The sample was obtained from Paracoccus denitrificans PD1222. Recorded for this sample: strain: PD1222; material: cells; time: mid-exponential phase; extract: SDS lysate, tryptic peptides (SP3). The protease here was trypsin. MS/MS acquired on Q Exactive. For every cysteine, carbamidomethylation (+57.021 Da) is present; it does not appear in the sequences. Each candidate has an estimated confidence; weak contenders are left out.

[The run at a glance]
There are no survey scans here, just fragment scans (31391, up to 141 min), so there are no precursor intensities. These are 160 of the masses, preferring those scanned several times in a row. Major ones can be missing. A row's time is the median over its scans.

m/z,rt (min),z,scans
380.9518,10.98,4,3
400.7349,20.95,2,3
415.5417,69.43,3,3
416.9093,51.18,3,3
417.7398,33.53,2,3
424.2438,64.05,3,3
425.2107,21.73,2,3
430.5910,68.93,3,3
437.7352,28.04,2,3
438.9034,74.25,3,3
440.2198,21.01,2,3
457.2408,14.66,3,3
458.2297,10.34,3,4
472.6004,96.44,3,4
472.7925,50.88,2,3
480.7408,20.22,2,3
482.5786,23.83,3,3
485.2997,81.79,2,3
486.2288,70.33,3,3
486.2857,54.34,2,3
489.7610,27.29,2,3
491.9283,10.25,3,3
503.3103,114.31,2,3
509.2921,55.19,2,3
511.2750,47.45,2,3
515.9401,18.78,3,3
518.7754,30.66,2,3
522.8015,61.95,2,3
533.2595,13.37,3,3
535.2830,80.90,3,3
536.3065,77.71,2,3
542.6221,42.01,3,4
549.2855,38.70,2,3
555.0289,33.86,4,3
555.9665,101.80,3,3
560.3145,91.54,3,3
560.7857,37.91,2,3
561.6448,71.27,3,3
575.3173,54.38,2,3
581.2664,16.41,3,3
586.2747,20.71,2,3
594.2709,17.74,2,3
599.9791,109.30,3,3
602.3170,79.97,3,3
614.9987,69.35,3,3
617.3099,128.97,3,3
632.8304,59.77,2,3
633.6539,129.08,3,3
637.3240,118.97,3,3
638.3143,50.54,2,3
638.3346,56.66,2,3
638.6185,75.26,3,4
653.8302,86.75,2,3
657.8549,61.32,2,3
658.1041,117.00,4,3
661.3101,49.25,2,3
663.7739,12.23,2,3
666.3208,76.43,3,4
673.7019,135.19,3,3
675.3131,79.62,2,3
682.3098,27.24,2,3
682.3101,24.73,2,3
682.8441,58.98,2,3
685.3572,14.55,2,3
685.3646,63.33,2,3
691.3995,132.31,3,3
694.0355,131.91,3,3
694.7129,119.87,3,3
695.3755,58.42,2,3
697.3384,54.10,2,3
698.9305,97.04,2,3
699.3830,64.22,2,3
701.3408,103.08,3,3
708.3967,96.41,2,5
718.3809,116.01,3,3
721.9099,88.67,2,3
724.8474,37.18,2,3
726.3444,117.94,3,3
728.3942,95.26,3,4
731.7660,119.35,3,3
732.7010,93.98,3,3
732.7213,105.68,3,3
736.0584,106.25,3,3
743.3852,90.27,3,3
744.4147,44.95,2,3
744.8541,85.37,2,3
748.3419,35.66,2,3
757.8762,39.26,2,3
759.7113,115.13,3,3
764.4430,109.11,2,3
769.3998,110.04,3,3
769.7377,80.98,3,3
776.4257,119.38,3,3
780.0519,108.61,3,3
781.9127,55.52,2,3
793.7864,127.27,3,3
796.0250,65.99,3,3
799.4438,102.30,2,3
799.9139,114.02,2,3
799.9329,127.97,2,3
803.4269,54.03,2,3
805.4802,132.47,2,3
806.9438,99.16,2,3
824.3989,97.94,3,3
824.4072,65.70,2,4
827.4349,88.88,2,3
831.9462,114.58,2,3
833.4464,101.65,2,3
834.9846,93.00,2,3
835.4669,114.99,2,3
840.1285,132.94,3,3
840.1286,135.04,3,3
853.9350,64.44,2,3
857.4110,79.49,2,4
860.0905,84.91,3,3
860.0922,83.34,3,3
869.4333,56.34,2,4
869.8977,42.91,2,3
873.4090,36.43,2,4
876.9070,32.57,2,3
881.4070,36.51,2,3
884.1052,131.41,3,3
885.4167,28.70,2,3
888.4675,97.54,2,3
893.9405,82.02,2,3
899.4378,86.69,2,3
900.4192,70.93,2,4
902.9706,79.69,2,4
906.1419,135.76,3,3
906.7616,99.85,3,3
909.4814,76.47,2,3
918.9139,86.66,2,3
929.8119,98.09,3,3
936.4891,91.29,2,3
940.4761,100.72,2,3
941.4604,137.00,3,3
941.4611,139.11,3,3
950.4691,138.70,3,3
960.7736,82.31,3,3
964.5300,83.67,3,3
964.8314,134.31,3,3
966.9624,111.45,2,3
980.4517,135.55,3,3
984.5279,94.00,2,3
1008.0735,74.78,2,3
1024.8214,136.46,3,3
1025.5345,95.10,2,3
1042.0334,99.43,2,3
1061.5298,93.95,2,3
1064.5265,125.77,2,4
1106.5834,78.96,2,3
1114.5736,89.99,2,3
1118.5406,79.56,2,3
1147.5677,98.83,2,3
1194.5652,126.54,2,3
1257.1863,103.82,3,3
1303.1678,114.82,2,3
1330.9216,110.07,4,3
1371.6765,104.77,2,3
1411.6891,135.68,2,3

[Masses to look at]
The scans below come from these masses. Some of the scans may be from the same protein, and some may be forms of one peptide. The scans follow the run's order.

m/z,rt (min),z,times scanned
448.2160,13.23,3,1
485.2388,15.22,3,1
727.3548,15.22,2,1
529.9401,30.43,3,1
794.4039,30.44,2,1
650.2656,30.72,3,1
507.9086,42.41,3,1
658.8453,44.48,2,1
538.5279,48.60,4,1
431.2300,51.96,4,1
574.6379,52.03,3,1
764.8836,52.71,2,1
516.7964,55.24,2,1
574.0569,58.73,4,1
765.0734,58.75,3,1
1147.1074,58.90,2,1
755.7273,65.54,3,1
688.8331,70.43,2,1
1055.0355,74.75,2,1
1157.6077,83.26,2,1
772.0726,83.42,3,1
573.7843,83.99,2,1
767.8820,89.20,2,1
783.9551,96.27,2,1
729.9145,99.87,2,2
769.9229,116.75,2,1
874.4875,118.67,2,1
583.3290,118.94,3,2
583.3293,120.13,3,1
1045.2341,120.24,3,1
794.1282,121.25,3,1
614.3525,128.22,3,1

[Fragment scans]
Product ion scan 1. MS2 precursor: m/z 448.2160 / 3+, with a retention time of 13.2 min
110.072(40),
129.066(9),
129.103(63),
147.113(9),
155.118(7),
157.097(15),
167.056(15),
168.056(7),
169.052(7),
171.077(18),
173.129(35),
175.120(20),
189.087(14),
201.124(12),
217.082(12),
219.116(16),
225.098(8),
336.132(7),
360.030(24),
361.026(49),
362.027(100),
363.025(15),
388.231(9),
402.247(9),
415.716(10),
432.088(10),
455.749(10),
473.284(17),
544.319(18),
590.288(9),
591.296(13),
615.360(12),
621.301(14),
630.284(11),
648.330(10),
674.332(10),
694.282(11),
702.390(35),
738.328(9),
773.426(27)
Peak annotations:
immonium H: 110.072
y7: 702.390
y8: 773.426
y1: 175.120
y5: 544.319
y4: 473.284
a2: 189.087
y12 2+: 621.301
y6: 615.360
b2: 217.082
y9 2+: 455.749
y3: 402.247
Sequence: TDESHASAAANIR - almost certain

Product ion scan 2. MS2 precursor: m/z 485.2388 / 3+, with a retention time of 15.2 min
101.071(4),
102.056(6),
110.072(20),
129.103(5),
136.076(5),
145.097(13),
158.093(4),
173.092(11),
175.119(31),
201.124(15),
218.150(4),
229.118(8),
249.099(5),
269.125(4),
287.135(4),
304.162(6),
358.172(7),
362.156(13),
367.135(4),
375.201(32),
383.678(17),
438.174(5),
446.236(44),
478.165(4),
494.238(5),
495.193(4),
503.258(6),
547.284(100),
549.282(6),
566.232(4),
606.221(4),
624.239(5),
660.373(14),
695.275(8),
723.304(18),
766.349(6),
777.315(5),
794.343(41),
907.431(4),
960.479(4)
Peak annotations:
y5: 547.284
y4: 446.236
b7: 794.343
y3: 375.201
y1: 175.119
immonium H: 110.072
b6: 723.304
a2: 201.124
y6: 660.373
b6 2+: 362.156
int TA-CO: 145.097
int TA: 173.092
b2: 229.118
y3-NH3: 358.172
a7: 766.349
y2: 304.162
immonium E: 102.056
b7-NH3: 777.315
int HNDA: 438.174
b4: 494.238
immonium Q: 101.071
int HND: 367.135
b8: 907.431
y1-NH3: 158.093
y9: 960.479
int QHND: 495.193
y2-NH3: 287.135
Sequence: VEQHNDAITAAER - almost certain

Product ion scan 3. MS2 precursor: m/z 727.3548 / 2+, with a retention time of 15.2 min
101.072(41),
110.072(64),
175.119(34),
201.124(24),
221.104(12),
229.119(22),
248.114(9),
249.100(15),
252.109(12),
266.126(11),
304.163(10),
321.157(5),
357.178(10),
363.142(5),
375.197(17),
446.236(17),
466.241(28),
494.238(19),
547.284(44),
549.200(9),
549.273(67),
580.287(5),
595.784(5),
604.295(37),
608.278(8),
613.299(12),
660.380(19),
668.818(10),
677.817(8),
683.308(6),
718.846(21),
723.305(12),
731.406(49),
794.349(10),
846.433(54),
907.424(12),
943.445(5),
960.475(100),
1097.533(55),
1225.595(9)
Same neutral mass as scan 2, in a different charge state and at about the same time. Recurring here: scan 2's b8, y1, y2, y3, y4, y5, y6 and y9.
Peak annotations:
y9: 960.475
y10 2+: 549.273
immonium H: 110.072
y10: 1097.533
y8: 846.433
y7: 731.406
y5: 547.284
immonium Q: 101.072
y11-H2O 2+: 604.295
y1: 175.119
a4: 466.241
a2: 201.124
b2: 229.119
p-NH3 2+: 718.846
y6: 660.380
b4: 494.238
y3: 375.197
y4: 446.236
int HN: 252.109
b6: 723.305
b8: 907.424
y11 2+: 613.299
int QH: 266.126
b3: 357.178
y2: 304.163
b7: 794.349
y12-H2O 2+: 668.818
y11: 1225.595
b5: 608.278
y12 2+: 677.817
y9-NH3: 943.445
a5: 580.287
Sequence: VEQHNDAITAAER - almost certain

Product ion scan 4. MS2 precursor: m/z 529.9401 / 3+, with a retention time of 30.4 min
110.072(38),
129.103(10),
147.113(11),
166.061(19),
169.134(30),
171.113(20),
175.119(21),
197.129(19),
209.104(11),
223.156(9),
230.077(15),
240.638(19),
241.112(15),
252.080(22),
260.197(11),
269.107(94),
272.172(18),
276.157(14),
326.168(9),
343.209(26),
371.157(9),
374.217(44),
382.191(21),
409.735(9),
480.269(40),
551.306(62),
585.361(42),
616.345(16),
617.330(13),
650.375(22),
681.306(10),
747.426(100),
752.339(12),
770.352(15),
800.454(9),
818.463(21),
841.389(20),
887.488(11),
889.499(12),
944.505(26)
Peak annotations:
y7: 747.426
b2: 269.107
y5: 551.306
y7 2+: 374.217
y4: 480.269
immonium H: 110.072
int PV-CO: 169.134
y3: 343.209
y6: 650.375
b3: 382.191
y8: 818.463
y1: 175.119
b8: 841.389
int VA: 171.113
y4 2+: 240.638
int PV: 197.129
y2: 272.172
b7: 770.352
a2: 241.112
y5 2+: 276.157
y9: 889.499
b7-H2O: 752.339
int AH: 209.104
b6-H2O: 681.306
y8 2+: 409.735
Sequence: MHIDTTAAPVAHAPR - almost certain

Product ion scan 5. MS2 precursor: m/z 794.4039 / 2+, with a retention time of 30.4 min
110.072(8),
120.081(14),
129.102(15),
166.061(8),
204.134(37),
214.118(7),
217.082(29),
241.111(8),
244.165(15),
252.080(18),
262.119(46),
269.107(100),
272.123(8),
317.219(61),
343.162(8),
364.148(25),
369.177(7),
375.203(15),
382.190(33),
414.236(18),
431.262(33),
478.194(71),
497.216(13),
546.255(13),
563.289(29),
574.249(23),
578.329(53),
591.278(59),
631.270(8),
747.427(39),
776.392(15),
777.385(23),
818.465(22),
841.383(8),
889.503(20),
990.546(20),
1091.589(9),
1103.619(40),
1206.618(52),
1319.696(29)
The same neutral mass as scan 4, at another charge and at about the same time. The peaks in common include that scan's b2, b3, b8, y7, y8 and y9.
Peak annotations:
b2: 269.107
y12: 1206.618
y7: 747.427
b3: 382.190
y13: 1319.696
y8: 818.465
y9: 889.503
y10: 990.546
b4: 497.216
y11: 1091.589
a2: 241.111
immonium H: 110.072
b8: 841.383
Sequence: MHIDTTAAPVAHAPR - almost certain

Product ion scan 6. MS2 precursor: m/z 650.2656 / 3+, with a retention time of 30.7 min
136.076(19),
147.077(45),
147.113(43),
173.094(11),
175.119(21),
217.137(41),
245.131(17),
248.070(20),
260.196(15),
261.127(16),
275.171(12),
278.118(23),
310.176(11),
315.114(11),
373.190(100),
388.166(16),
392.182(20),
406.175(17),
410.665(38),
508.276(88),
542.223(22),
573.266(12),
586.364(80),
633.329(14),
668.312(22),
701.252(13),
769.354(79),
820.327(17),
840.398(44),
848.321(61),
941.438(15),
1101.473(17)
Peak annotations:
y4: 508.276
y6: 769.354
b7: 848.321
y2-NH3 2+: 147.077
y7: 840.398
y1: 147.113
y5: 668.312
b2: 248.070
immonium Y: 136.076
y9: 1101.473
a7: 820.327
y8: 941.438
b6: 701.252
y2: 310.176
int TA: 173.094
Sequence: SCVHCGFCTATCPTYK - almost certain

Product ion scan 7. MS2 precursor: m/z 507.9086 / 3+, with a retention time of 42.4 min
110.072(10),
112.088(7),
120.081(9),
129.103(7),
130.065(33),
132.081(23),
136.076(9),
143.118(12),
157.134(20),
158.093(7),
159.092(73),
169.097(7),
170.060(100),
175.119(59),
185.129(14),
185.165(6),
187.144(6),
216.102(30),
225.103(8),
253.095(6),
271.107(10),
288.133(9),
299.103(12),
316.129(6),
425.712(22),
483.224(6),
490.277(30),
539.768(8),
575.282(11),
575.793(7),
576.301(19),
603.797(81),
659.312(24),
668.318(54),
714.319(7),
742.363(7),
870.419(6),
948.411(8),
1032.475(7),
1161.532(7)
Peak annotations:
y10 2+: 603.797
immonium W: 159.092
y1: 175.119
y11 2+: 668.318
y11-H2O 2+: 659.312
y6 2+: 425.712
int AL-CO: 157.134
int AL: 185.129
y9 2+: 575.282
a2: 288.133
immonium F: 120.081
y8 2+: 539.768
y7-NH3: 948.411
immonium R-NH3: 112.088
y1-NH3: 158.093
y7 2+: 483.224
b2: 316.129
Sequence: WEGALDREQFDR - almost certain

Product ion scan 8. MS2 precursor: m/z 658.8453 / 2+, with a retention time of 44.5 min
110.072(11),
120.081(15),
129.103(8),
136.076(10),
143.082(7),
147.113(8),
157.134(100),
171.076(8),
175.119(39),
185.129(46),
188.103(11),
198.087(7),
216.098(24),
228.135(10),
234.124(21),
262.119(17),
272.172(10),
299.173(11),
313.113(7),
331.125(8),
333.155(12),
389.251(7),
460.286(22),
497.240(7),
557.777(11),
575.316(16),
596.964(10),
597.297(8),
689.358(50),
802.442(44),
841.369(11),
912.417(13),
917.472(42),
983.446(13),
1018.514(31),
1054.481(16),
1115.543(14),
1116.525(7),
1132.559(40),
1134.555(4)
Peak annotations:
a2: 157.134
y6: 689.358
b2: 185.129
y7: 802.442
y8: 917.472
y10: 1132.559
y1: 175.119
y9: 1018.514
int NT: 216.098
y4: 460.286
y5: 575.316
y10-NH3: 1115.543
y10-H2O 2+: 557.777
b3: 299.173
int NT-CO: 188.103
int LN: 228.135
int NTD: 331.125
int NT-H2O: 198.087
b5-H2O: 497.240
y3: 389.251
int NTD-H2O: 313.113
Sequence: ALNTDINDATIR - almost certain

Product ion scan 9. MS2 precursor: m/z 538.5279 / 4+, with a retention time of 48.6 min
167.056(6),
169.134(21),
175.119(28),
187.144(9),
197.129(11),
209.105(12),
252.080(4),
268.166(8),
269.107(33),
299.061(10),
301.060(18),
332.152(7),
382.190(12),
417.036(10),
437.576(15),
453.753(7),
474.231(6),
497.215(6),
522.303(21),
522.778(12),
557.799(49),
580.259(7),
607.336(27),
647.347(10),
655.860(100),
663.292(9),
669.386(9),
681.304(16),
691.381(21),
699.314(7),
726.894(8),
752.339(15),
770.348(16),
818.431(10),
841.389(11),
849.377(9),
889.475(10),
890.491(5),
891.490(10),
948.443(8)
Against scan 4, this peptide measures about 563.28 Da heavier. Recurring here: that scan's b2, b3, b7, b8 and y1. Moved by the same mass, divided by the ion's charge: that scan's y5 2+ to 557.799 (y9 2+ here), y7 2+ to 655.860 (y11 2+ here), y8 2+ to 691.381 (y12 2+ here).
Peak annotations:
y11 2+: 655.860
y9 2+: 557.799
b2: 269.107
y1: 175.119
y10 2+: 607.336
int PV-CO: 169.134
y12 2+: 691.381
b6-H2O: 681.304
b7: 770.348
b7-H2O: 752.339
y11 3+: 437.576
b3: 382.190
int AH: 209.105
int PV: 197.129
b8: 841.389
y6-NH3: 818.431
y11-NH3 2+: 647.347
y7-NH3: 889.475
y13 2+: 726.894
int APV: 268.166
b6: 699.314
y7 2+: 453.753
b5-H2O: 580.259
b4: 497.215
Sequence: MHIDTTAAPVAHAPRPFYR - almost certain

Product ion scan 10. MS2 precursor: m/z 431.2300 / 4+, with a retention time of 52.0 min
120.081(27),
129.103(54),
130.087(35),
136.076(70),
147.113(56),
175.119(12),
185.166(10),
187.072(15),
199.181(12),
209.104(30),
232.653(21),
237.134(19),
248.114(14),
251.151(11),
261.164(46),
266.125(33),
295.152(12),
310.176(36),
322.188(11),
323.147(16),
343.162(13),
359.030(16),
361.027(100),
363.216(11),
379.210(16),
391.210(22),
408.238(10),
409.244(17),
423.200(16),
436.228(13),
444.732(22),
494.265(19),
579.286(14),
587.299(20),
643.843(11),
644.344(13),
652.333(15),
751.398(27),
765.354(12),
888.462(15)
Peak annotations:
immonium Y: 136.076
y1: 147.113
y1-H2O: 129.103
y2: 310.176
y1-NH3: 130.087
int GAH: 266.125
y6: 751.398
y7 2+: 444.732
y10 2+: 587.299
y8 2+: 494.265
y3: 409.244
b4: 323.147
int GAHL: 379.210
int GEVH: 423.200
y5: 652.333
y7: 888.462
b5: 436.228
y11 2+ iso1: 644.344
int VQD: 343.162
a4: 295.152
y11 2+: 643.843
int AHL: 322.188
a5: 408.238
Sequence: GGAHLLGEVHVQDVYK - almost certain

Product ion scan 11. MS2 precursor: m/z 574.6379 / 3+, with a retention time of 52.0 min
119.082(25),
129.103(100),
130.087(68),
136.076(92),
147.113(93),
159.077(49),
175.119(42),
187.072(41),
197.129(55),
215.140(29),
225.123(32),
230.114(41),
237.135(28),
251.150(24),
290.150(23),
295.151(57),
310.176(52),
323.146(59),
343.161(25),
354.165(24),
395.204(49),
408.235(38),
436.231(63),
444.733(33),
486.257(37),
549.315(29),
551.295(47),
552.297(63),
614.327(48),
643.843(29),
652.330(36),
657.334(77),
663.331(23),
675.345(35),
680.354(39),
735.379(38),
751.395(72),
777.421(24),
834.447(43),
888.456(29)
Same neutral mass as scan 10, in a different charge state and at about the same time. Shared peaks include that scan's b5, y1, y2, y5, y6, y7, y7 2+ and y11 2+.
Peak annotations:
y1-H2O: 129.103
y1: 147.113
immonium Y: 136.076
b13 2+: 657.334
y6: 751.395
y1-NH3: 130.087
b5: 436.231
b4: 323.146
a4: 295.151
y2: 310.176
int GE-CO: 159.077
b9: 834.447
int GE: 187.072
b8: 735.379
a5: 408.235
b10 2+: 486.257
y5: 652.330
y7 2+: 444.733
y7: 888.456
b6: 549.315
y11 2+: 643.843
int VH: 237.135
int VQD: 343.161
int HL: 251.150
Sequence: GGAHLLGEVHVQDVYK - almost certain

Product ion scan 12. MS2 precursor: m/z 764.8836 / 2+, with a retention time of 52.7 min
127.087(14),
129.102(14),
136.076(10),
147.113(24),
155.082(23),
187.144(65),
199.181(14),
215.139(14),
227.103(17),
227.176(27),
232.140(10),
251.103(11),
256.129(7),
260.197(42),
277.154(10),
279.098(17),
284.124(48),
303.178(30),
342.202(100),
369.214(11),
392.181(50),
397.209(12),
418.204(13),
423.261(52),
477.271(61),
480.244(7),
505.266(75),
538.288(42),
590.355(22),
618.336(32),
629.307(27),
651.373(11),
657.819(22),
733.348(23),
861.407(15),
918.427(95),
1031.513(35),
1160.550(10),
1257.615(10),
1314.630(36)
Peak annotations:
y9: 918.427
a2: 187.144
int GPE: 284.124
y13: 1314.630
y10: 1031.513
y3: 303.178
y12 2+: 629.307
y7: 733.348
y13 2+: 657.819
y8: 861.407
b2: 215.139
y4: 418.204
int IGPE: 397.209
b4: 369.214
y2: 232.140
y12: 1257.615
y11: 1160.550
b5-H2O: 480.244
Sequence: TIGPELGQDSIDAGR - almost certain

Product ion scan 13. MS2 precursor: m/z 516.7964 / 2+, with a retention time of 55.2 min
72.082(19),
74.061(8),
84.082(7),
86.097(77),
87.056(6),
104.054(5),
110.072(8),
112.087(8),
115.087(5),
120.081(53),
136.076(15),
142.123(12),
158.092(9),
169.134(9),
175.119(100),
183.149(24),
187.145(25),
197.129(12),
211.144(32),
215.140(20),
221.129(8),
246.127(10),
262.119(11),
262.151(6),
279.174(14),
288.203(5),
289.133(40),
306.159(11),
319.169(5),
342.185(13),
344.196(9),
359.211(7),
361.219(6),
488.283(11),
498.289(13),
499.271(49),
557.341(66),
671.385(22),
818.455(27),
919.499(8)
Peak annotations:
y1: 175.119
immonium L/I: 86.097
y5: 557.341
immonium F: 120.081
y7: 818.455
a2: 187.145
y6: 671.385
b2: 215.140
immonium V: 72.082
y5 2+: 279.174
b2-H2O: 197.129
int FN: 262.119
b3-H2O: 344.196
y1-NH3: 158.092
immonium T: 74.061
immonium R-NH3: 112.087
y8: 919.499
y2: 262.151
immonium N: 87.056
y3: 361.219
Sequence: LTFNPVVSR - almost certain

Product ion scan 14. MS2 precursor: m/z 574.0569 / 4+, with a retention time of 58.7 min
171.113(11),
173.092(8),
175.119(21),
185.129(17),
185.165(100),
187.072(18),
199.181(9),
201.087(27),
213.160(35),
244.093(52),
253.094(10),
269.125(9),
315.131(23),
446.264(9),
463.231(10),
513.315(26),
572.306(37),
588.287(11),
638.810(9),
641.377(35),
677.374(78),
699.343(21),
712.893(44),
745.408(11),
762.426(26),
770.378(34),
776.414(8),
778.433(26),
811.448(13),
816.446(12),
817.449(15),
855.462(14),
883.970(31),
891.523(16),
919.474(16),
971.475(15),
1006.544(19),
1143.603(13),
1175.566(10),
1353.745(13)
Peak annotations:
a2: 185.165
y13 2+: 677.374
int GGE: 244.093
y14 2+: 712.893
y11 2+: 572.306
y7: 641.377
b2: 213.160
y18 2+: 883.970
int EA: 201.087
y8: 778.433
y5: 513.315
y15 2+: 762.426
int GGEA: 315.131
y1: 175.119
y10: 1006.544
int GE: 187.072
y9: 891.523
y17 2+: 855.462
y11: 1143.603
y13: 1353.745
int LG: 171.113
int PIHD: 463.231
int HD: 253.094
y9 2+: 446.264
int EA-CO: 173.092
Sequence: VLGGEAGGEVAPIHDLHGAPAGLR - almost certain

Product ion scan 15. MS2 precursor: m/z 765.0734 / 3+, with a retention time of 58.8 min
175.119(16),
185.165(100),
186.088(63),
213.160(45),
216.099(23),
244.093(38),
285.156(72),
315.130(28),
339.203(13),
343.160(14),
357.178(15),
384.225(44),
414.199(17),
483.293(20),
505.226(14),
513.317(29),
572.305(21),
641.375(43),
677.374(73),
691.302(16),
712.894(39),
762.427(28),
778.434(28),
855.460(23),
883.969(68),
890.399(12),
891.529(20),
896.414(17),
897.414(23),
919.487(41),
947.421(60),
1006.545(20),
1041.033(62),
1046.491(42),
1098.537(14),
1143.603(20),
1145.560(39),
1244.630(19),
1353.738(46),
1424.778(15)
Same neutral mass as scan 14, in a different charge state and at about the same time. Recurring here: scan 14's y11, y11 2+, y13, y13 2+, y14 2+, y15 2+, y17 2+ and y18 2+.
Peak annotations:
a2: 185.165
y13 2+: 677.374
y18 2+: 883.969
y22 2+: 1041.033
y13: 1353.738
b2: 213.160
y7: 641.375
y19 2+: 919.487
y14 2+: 712.894
int GGE: 244.093
y5: 513.317
y8: 778.434
y15 2+: 762.427
int GGEA: 315.130
y17 2+: 855.460
y11 2+: 572.305
y10: 1006.545
y11: 1143.603
y1: 175.119
int LGGE: 357.178
y14: 1424.778
int GGEV: 343.160
int PAGL: 339.203
Sequence: VLGGEAGGEVAPIHDLHGAPAGLR - almost certain
Likely interfering peptide: ANVVVVGAQWGDEGK, 2+, precursor 764.89. Ions: b2 186.088, b3 285.156, b4 384.225, b5 483.293, y5 505.226, y6 691.302, y8 890.399, y9 947.421, y10 1046.491, y11 1145.560, y12 1244.630

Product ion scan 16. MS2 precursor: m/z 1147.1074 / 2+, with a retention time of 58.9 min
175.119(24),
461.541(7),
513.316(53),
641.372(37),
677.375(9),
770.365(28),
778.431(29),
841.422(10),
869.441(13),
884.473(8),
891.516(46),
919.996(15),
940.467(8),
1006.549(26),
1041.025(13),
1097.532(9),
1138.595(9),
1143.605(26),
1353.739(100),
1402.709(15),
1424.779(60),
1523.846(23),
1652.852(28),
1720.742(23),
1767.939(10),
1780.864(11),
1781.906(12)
The same neutral mass as scan 14, at another charge and at about the same time. The peaks in common include that scan's y5, y7, y8, y9, y10, y11, y13 and y13 2+.
Peak annotations:
y13: 1353.739
y14: 1424.779
y5: 513.316
y9: 891.516
y7: 641.372
y8: 778.431
b9: 770.365
b17: 1652.852
y10: 1006.549
y11: 1143.605
y1: 175.119
y15: 1523.846
b15: 1402.709
b10: 869.441
y22 2+: 1041.025
p-NH3 2+: 1138.595
y13 2+: 677.375
b11: 940.467
Sequence: VLGGEAGGEVAPIHDLHGAPAGLR - highly likely

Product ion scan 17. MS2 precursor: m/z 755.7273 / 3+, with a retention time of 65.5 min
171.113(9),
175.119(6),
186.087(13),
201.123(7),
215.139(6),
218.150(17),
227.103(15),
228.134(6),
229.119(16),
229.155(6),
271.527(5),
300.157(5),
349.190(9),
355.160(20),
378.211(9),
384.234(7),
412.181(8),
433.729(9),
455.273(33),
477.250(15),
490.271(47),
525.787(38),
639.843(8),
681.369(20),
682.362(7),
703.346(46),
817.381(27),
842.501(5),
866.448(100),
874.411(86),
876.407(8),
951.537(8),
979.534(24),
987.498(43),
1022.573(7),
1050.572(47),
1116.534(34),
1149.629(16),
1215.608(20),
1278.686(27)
Peak annotations:
b8: 866.448
y8: 874.411
b10: 1050.572
b9 2+: 490.271
y6: 703.346
y9: 987.498
b10 2+: 525.787
y10: 1116.534
b4: 455.273
b12: 1278.686
y7: 817.381
b9: 979.534
int PEQ: 355.160
y11: 1215.608
b6: 681.369
y2: 218.150
b11: 1149.629
int VE: 229.119
y4: 477.250
int PE: 227.103
int GQ: 186.087
b8 2+: 433.729
y3: 349.190
int AV: 171.113
b12 2+: 639.843
int PEGQ: 412.181
a9: 951.537
y2-NH3: 201.123
a10: 1022.573
b3: 384.234
int VQ: 228.134
int AVE: 300.157
Sequence: RVQAPEGQLAVEIGNPEQMAK - almost certain

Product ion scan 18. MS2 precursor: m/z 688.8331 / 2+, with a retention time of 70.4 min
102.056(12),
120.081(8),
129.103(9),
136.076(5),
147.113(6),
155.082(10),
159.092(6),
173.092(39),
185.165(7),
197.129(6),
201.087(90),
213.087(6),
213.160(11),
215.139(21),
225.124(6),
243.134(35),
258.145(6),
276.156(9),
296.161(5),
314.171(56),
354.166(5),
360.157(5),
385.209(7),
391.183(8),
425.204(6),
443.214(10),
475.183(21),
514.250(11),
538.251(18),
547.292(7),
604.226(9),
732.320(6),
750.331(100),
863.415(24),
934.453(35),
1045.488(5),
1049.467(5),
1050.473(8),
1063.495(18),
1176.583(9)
Peak annotations:
y6: 750.331
b2: 201.087
b3: 314.171
a2: 173.092
int EL: 243.134
y8: 934.453
y7: 863.415
int PDFD: 475.183
int EL-CO: 215.139
y9: 1063.495
y4: 538.251
immonium E: 102.056
b5: 514.250
b4: 443.214
y2: 276.156
y1-H2O: 129.103
int PDFDE: 604.226
y10: 1176.583
immonium F: 120.081
y3: 391.183
b4-H2O: 425.204
y1: 147.113
int PD: 213.087
y6-H2O: 732.320
int EL-H2O: 225.124
y2-H2O: 258.145
y9-H2O: 1045.488
b3-H2O: 296.161
int PDF: 360.157
Sequence: AELEALPDFDEK - almost certain

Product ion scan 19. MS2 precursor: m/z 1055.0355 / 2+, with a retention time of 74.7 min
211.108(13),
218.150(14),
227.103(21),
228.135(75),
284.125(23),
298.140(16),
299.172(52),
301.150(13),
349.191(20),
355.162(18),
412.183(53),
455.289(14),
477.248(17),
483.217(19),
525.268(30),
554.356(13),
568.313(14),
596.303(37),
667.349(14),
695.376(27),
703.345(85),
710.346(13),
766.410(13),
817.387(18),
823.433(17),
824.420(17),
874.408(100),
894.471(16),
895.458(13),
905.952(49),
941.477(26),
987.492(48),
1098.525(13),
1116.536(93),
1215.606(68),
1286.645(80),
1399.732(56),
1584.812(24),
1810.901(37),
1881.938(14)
Compared with scan 17, this peptide measures about 156.10 Da lighter. Shared peaks include that scan's y3, y4, y6, y7, y8, y9, y10 and y11. Moved by the same mass: that scan's b3 to 228.135 (b2 here), b4 to 299.172 (b3 here), b6 to 525.268 (b5 here), b8 to 710.346 (b7 here), b9 to 823.433 (b8 here).
Peak annotations:
y8: 874.408
y10: 1116.536
y6: 703.345
y12: 1286.645
b2: 228.135
y11: 1215.606
y13: 1399.732
int PEGQ: 412.183
b3: 299.172
y17 2+: 905.952
y9: 987.492
int PEGQLA: 596.303
y17: 1810.901
b5: 525.268
y18 2+: 941.477
y15: 1584.812
int PEG: 284.125
int PE: 227.103
y3: 349.191
int PEQ: 355.162
y7: 817.387
y4: 477.248
b8: 823.433
b9: 894.471
int APE: 298.140
y18: 1881.938
y2: 218.150
b2-NH3: 211.108
y10-H2O: 1098.525
b7: 710.346
Sequence: VQAPEGQLAVEIGNPEQMAK - almost certain

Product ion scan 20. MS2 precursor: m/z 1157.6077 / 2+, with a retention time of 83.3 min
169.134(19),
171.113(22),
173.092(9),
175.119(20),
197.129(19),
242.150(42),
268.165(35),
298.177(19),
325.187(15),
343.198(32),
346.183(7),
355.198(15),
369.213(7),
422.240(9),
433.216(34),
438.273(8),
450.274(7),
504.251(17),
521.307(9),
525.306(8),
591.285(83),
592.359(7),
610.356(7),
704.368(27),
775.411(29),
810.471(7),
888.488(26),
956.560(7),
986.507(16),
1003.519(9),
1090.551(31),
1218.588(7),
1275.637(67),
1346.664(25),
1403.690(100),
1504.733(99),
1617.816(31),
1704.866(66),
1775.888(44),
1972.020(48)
Peak annotations:
y15: 1403.690
y16: 1504.733
y6: 591.285
y13: 1275.637
y18: 1704.866
y21: 1972.020
y19: 1775.888
b3: 242.150
int PVA: 268.165
y4: 433.216
b4: 343.198
y17: 1617.816
y11: 1090.551
y8: 775.411
y7: 704.368
y9: 888.488
y14: 1346.664
b2: 171.113
y1: 175.119
int TPV: 298.177
int PV: 197.129
int PV-CO: 169.134
y5: 504.251
y21 2+: 986.507
int PVAS: 355.198
b4-H2O: 325.187
int AT: 173.092
y10: 1003.519
b6-H2O: 521.307
b5-H2O: 422.240
b9: 810.471
b7: 610.356
int ATPV: 369.213
y3: 346.183
Sequence: GLATPVASLTGAGQSDLAISASGNR - almost certain

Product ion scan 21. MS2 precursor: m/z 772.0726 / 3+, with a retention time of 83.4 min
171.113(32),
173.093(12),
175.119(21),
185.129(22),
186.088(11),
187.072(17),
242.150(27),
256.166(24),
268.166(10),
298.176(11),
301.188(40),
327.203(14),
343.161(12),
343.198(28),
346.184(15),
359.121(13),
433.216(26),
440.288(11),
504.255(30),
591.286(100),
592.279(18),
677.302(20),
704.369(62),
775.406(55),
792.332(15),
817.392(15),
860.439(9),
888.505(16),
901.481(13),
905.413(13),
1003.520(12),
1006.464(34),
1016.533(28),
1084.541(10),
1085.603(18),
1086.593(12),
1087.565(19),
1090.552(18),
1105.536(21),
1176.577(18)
Same neutral mass as scan 20, in a different charge state and at about the same time. Recurring here: that scan's y3, y4, y5, y6, y7, y8, y10 and y11.
Peak annotations:
y6: 591.286
y7: 704.369
y8: 775.406
b2: 171.113
y5: 504.255
b4: 343.198
b3: 242.150
y4: 433.216
int LA: 185.129
y1: 175.119
y11: 1090.552
y3: 346.184
y10: 1003.520
int AT: 173.093
int TPV: 298.176
int GQ: 186.088
int PVA: 268.166
Sequence: GLATPVASLTGAGQSDLAISASGNR - almost certain
Likely interfering peptide: DAVGLAGVNSINWAR, 2+, precursor 771.91. Ions: b2 187.072, b4 343.161, y7 860.439, y9 1016.533, y10 1087.565

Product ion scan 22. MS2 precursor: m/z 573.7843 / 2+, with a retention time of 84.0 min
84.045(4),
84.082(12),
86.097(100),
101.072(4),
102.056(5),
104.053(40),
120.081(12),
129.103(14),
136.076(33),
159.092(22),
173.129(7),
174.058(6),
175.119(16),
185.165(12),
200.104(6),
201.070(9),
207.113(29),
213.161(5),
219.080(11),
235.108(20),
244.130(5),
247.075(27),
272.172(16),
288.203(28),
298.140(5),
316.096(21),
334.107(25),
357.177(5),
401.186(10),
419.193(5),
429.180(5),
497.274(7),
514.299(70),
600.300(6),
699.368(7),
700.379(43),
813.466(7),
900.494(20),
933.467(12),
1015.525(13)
Peak annotations:
immonium L/I: 86.097
y4: 514.299
y5: 700.379
immonium M: 104.053
y2: 288.203
b2: 247.075
b3: 334.107
immonium W: 159.092
b3-H2O: 316.096
y7: 900.494
y1: 175.119
y8: 1015.525
a2: 219.080
y6: 813.466
y4-NH3: 497.274
b4-H2O: 429.180
immonium E: 102.056
immonium E-H2O: 84.045
Sequence: MDSLWPELR - almost certain

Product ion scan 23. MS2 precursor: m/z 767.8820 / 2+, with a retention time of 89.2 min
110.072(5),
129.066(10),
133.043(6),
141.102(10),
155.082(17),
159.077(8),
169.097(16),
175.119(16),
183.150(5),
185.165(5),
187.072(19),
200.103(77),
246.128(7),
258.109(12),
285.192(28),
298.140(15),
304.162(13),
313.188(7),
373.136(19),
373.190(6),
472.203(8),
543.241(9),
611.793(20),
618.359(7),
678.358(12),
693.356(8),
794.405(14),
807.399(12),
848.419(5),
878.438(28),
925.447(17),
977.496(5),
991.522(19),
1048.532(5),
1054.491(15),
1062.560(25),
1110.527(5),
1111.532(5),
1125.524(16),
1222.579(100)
Peak annotations:
y10: 1222.579
b3: 200.103
a4: 285.192
y10 2+: 611.793
y7: 925.447
int PA: 169.097
y9: 1125.524
y1: 175.119
y8: 1054.491
int PAE: 298.140
y6: 794.405
y2: 304.162
b2: 129.066
int PA-CO: 141.102
y5: 693.356
b4: 313.188
Sequence: AGALPAEMTFLEER - almost certain

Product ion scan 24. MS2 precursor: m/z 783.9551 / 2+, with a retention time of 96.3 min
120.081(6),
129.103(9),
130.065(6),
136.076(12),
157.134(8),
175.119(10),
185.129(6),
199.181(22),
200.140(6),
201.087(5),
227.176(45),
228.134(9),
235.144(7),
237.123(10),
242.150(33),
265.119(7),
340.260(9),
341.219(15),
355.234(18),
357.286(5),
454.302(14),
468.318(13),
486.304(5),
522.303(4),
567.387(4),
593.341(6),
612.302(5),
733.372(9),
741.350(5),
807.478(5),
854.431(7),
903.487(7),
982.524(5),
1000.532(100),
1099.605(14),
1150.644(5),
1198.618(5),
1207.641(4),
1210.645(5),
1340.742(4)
Peak annotations:
y10: 1000.532
b2: 227.176
int IQ: 242.150
a2: 199.181
int LIQ: 355.234
int IQV: 341.219
y11: 1099.605
int LIQV: 454.302
b4: 468.318
y1-H2O: 129.103
b3: 340.260
int QV: 228.134
y7: 733.372
y9: 903.487
int QV-CO: 200.140
y10-H2O: 982.524
int AE: 201.087
y13: 1340.742
b5: 567.387
Sequence: ILIQVPGIGSAEELK - highly likely

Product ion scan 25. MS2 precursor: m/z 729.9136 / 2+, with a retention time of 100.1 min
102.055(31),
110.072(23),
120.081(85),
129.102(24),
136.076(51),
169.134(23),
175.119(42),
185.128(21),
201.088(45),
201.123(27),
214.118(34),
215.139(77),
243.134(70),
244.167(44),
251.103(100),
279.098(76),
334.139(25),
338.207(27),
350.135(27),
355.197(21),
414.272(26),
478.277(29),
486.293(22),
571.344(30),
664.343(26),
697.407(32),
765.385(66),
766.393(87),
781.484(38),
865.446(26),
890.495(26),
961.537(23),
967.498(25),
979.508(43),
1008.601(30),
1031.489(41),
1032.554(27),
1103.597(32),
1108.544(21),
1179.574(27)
Peak annotations:
immonium F: 120.081
a2: 215.139
b2: 243.134
y2: 244.167
int AAA: 214.118
y11: 1103.597
a1: 102.055
y10: 1032.554
b3-H2O: 338.207
y8: 890.495
y1-H2O: 129.102
y9: 961.537
y4: 486.293
y3-H2O: 355.197
Sequence: ELLAAAGFTVLEPK - almost certain
Likely interfering peptide: DYAENVTADFGVR, 2+, precursor 728.84. Ions: y1 175.119, b2 279.098, b3 350.135, y4 478.277, y6 664.343, y7 765.385

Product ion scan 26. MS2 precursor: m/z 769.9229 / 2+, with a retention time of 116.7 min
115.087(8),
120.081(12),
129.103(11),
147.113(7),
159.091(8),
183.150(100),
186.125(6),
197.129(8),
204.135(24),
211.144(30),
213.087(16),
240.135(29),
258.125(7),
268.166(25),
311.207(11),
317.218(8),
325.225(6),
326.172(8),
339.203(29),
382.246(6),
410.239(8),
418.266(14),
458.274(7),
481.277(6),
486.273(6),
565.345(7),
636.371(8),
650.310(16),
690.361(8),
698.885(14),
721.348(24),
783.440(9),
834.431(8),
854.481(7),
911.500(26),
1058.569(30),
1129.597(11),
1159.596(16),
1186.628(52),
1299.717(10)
Peak annotations:
int PI-CO: 183.150
y12: 1186.628
int PI: 211.144
y10: 1058.569
int APIG: 339.203
b3: 240.135
y9: 911.500
int PIG: 268.166
y2: 204.135
y14 2+: 698.885
y4: 418.266
immonium F: 120.081
y11: 1129.597
y1-H2O: 129.103
y13: 1299.717
y7: 783.440
b5: 410.239
y6: 636.371
y3: 317.218
a2: 115.087
y8: 854.481
y1: 147.113
int PIGAF: 486.273
a5: 382.246
b6: 481.277
y2-H2O: 186.125
Sequence: AAPIGAFGAFAFTIGK - almost certain
Likely interfering peptide: MTTADGWVLTAPDLLASTTEGR, 3+, precursor 769.38. Ions: y6 650.310, y7 721.348, y8 834.431, y11 1159.596

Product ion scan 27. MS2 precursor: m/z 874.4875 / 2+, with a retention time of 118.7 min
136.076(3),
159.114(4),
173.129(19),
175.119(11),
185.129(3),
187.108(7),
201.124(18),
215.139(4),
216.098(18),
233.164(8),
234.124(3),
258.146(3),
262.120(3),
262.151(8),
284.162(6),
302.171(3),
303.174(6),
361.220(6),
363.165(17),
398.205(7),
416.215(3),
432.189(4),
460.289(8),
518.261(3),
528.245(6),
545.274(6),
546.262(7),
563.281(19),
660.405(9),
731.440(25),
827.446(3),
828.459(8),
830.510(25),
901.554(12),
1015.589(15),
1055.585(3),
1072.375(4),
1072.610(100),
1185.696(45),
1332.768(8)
Peak annotations:
y11: 1072.610
y12: 1185.696
y7: 731.440
y8: 830.510
b5: 563.281
a2: 173.129
int TN: 216.098
b2: 201.124
int TNF: 363.165
y10: 1015.589
y9: 901.554
y1: 175.119
y6: 660.405
y4: 460.289
y13: 1332.768
y2: 262.151
b5-NH3: 546.262
int VS: 187.108
b4-H2O: 398.205
b5-H2O: 545.274
y3: 361.220
b3-H2O: 284.162
int IT: 215.139
int VS-CO: 159.114
int NF: 262.120
y11-NH3: 1055.585
int NF-CO: 234.124
b4: 416.215
b3: 302.171
Sequence: SITNFIGNAVATVVVSR - almost certain

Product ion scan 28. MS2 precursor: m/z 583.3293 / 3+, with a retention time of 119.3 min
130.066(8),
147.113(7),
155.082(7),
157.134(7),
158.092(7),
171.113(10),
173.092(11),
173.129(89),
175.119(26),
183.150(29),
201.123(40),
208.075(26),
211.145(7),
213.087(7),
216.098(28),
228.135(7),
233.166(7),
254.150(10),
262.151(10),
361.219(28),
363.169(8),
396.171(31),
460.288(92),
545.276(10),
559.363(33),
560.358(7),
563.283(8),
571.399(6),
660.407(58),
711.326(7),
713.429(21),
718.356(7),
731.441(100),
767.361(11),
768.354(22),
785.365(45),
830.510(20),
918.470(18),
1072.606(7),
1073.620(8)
The same neutral mass as scan 27, in a different charge state. Shared peaks include scan 27's y1, y2, y3, y4, y6, y7, y8 and y11.
Peak annotations:
y7: 731.441
y4: 460.288
a2: 173.129
y6: 660.407
b2: 201.123
y3: 361.219
int TN: 216.098
y1: 175.119
y7-H2O: 713.429
y8: 830.510
b9: 918.470
int AT: 173.092
y2: 262.151
b5-H2O: 545.276
int IG: 171.113
b5: 563.283
int TNF: 363.169
y1-NH3: 158.092
y11: 1072.606
int AT-H2O: 155.082
Sequence: SITNFIGNAVATVVVSR - almost certain

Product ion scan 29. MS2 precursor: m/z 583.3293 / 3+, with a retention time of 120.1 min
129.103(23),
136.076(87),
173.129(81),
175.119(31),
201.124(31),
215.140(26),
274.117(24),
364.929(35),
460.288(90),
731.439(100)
Same precursor as scan 28. Recurring here: that scan's b2, y1, y4 and y7.
Peak annotations:
y7: 731.439
y4: 460.288
a2: 173.129
b2: 201.124
y1: 175.119
int IT: 215.140
Sequence: SITNFIGNAVATVVVSR - highly likely

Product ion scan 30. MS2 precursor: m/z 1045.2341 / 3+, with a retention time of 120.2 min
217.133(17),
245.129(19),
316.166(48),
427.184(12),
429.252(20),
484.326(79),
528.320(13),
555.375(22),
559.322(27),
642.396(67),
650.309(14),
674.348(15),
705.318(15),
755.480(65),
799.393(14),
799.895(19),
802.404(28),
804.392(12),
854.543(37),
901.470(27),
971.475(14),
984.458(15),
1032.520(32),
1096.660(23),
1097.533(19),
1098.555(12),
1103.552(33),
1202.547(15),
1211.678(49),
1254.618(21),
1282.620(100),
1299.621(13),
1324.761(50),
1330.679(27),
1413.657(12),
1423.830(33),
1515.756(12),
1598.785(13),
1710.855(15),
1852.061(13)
Peak annotations:
b12: 1282.620
y4: 484.326
y6: 642.396
y7: 755.480
y12: 1324.761
y11: 1211.678
int PFA: 316.166
y8: 854.543
y13: 1423.830
y10: 1096.660
a12: 1254.618
int PFAI: 429.252
int PF: 245.129
b10: 1097.533
b15 2+ iso1: 799.895
int PF-CO: 217.133
b16: 1710.855
b9: 984.458
b15 2+: 799.393
int PFAIV: 528.320
y17: 1852.061
Sequence: RFGAYTSSNIGQPFAIVLDNQVISAPVIR - highly likely
Likely interfering peptide: NFDGTAVVIFQPAEEGGAGGLAMVQDGLVDR, 3+, precursor 1045.18. Ions: y5 559.322, y6 674.348, b7 705.318, y7 802.404, b8 804.392, y8 901.470, y9 1032.520, y10 1103.552, y13 1330.679, y16 1515.756

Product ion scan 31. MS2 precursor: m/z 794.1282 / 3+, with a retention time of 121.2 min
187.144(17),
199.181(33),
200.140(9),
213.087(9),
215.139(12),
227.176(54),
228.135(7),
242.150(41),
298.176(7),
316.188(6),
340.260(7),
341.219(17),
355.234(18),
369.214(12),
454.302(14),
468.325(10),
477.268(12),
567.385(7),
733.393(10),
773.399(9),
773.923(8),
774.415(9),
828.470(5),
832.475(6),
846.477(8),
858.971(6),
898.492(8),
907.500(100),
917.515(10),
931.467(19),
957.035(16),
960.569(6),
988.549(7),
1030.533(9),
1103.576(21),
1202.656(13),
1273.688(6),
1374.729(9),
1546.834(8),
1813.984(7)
Compared with scan 24, this peptide measures about 813.47 Da heavier. Shared peaks include that scan's b2, b3, b4 and b5. Shifted by that mass: that scan's y7 to 1546.834 (y15 here), y10 to 1813.984 (y18 here).
Peak annotations:
y18 2+: 907.500
b2: 227.176
int IQ: 242.150
a2: 199.181
int LIQ: 355.234
int IQV: 341.219
y19 2+: 957.035
int LIQV: 454.302
y5: 477.268
b4: 468.325
y2-H2O: 200.140
y18-H2O 2+: 898.492
y15 2+: 773.923
y15: 1546.834
b3: 340.260
int QV: 228.135
b5: 567.385
y18: 1813.984
y8: 832.475
y9: 960.569
y17 2+: 858.971
Sequence: ILIQVPGIGSAEELKELIGTTAK - highly likely

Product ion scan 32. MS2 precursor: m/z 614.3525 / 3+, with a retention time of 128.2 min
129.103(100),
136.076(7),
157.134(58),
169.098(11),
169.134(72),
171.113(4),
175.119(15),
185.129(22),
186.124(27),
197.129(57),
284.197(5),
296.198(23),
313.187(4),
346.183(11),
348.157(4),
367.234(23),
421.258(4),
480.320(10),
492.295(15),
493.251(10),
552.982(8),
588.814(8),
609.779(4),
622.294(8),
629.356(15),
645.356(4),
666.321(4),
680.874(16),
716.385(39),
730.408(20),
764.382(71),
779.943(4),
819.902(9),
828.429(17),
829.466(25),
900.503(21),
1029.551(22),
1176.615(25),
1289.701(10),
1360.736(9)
Peak annotations:
y6: 716.385
b2: 186.124
y7: 829.466
y10: 1176.615
int PVVA: 367.234
int PVV: 296.198
y9: 1029.551
y8: 900.503
y13 2+: 730.408
y12 2+: 680.874
y1: 175.119
y4: 492.295
y5: 629.356
b2-NH3: 169.098
y11: 1289.701
int PVVAL: 480.320
y12: 1360.736
y10 2+: 588.814
int VAL: 284.197
int FEA: 348.157
y14 2+: 779.943
y11 2+: 645.356
y3: 421.258
Sequence: GKPVVALFEAISHAVFR - almost certain

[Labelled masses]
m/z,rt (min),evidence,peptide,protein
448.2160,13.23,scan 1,TDESHASAAANIR,Glycolate oxidase iron-sulfur subunit (A1BAB7)
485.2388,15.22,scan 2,VEQHNDAITAAER,secD
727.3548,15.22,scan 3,VEQHNDAITAAER,secD
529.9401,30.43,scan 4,MHIDTTAAPVAHAPR,dctA
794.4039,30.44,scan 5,MHIDTTAAPVAHAPR,dctA
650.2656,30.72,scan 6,SCVHCGFCTATCPTYK,Glycolate oxidase iron-sulfur subunit (A1BAB7)
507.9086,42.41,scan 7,WEGALDREQFDR,dctA
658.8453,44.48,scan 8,ALNTDINDATIR,Glycolate oxidase iron-sulfur subunit (A1BAB7)
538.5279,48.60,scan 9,MHIDTTAAPVAHAPRPFYR,dctA
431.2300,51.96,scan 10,GGAHLLGEVHVQDVYK,secD
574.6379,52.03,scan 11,GGAHLLGEVHVQDVYK,secD
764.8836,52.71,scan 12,TIGPELGQDSIDAGR,secD
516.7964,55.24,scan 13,LTFNPVVSR,secD
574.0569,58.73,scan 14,VLGGEAGGEVAPIHDLHGAPAGLR,dctA
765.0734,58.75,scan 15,VLGGEAGGEVAPIHDLHGAPAGLR,dctA
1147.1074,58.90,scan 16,VLGGEAGGEVAPIHDLHGAPAGLR,dctA
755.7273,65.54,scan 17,RVQAPEGQLAVEIGNPEQMAK,secD
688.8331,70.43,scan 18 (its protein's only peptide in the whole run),AELEALPDFDEK,PRC-barrel domain-containing protein (A1B3B1) (rests on one peptide)
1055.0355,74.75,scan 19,VQAPEGQLAVEIGNPEQMAK,secD
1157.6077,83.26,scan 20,GLATPVASLTGAGQSDLAISASGNR,secD
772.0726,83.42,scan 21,GLATPVASLTGAGQSDLAISASGNR,secD
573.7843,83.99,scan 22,MDSLWPELR,secD
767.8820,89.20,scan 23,AGALPAEMTFLEER,secD
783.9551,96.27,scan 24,ILIQVPGIGSAEELK,secD
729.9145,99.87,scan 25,ELLAAAGFTVLEPK,Glycolate oxidase iron-sulfur subunit (A1BAB7)
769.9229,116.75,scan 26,AAPIGAFGAFAFTIGK,dctA
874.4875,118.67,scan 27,SITNFIGNAVATVVVSR,dctA
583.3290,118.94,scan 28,SITNFIGNAVATVVVSR,dctA
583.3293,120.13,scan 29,SITNFIGNAVATVVVSR,dctA
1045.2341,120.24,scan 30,RFGAYTSSNIGQPFAIVLDNQVISAPVIR,secD
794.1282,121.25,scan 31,ILIQVPGIGSAEELKELIGTTAK,secD
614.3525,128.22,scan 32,GKPVVALFEAISHAVFR,dctA

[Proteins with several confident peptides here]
- Scans 1, 6, 8 and 25: 4 peptides of Glycolate oxidase iron-sulfur subunit (Pden_4397, A1BAB7). These scans cover residues 24-39, 195-206, 234-246 and 337-350 of its 431 residues.
- Scans 2, 3, 10, 11, 12, 13, 17, 19, 20, 21, 22, 23, 24, 30 and 31: 12 peptides of Protein translocase subunit SecD (secD, A1B1X3). These scans cover residues 32-44, 76-91, 94-102, 117-137, 144-168, 215-246, 310-338 and 366-394 of its 554 residues.
- Scans 4, 5, 7, 9, 14, 15, 16, 26, 27, 28, 29 and 32: 7 peptides of C4-dicarboxylate transport protein (dctA, A1BBD2). These scans cover residues 1-19, 183-199, 207-222 and 396-448 of its 455 residues.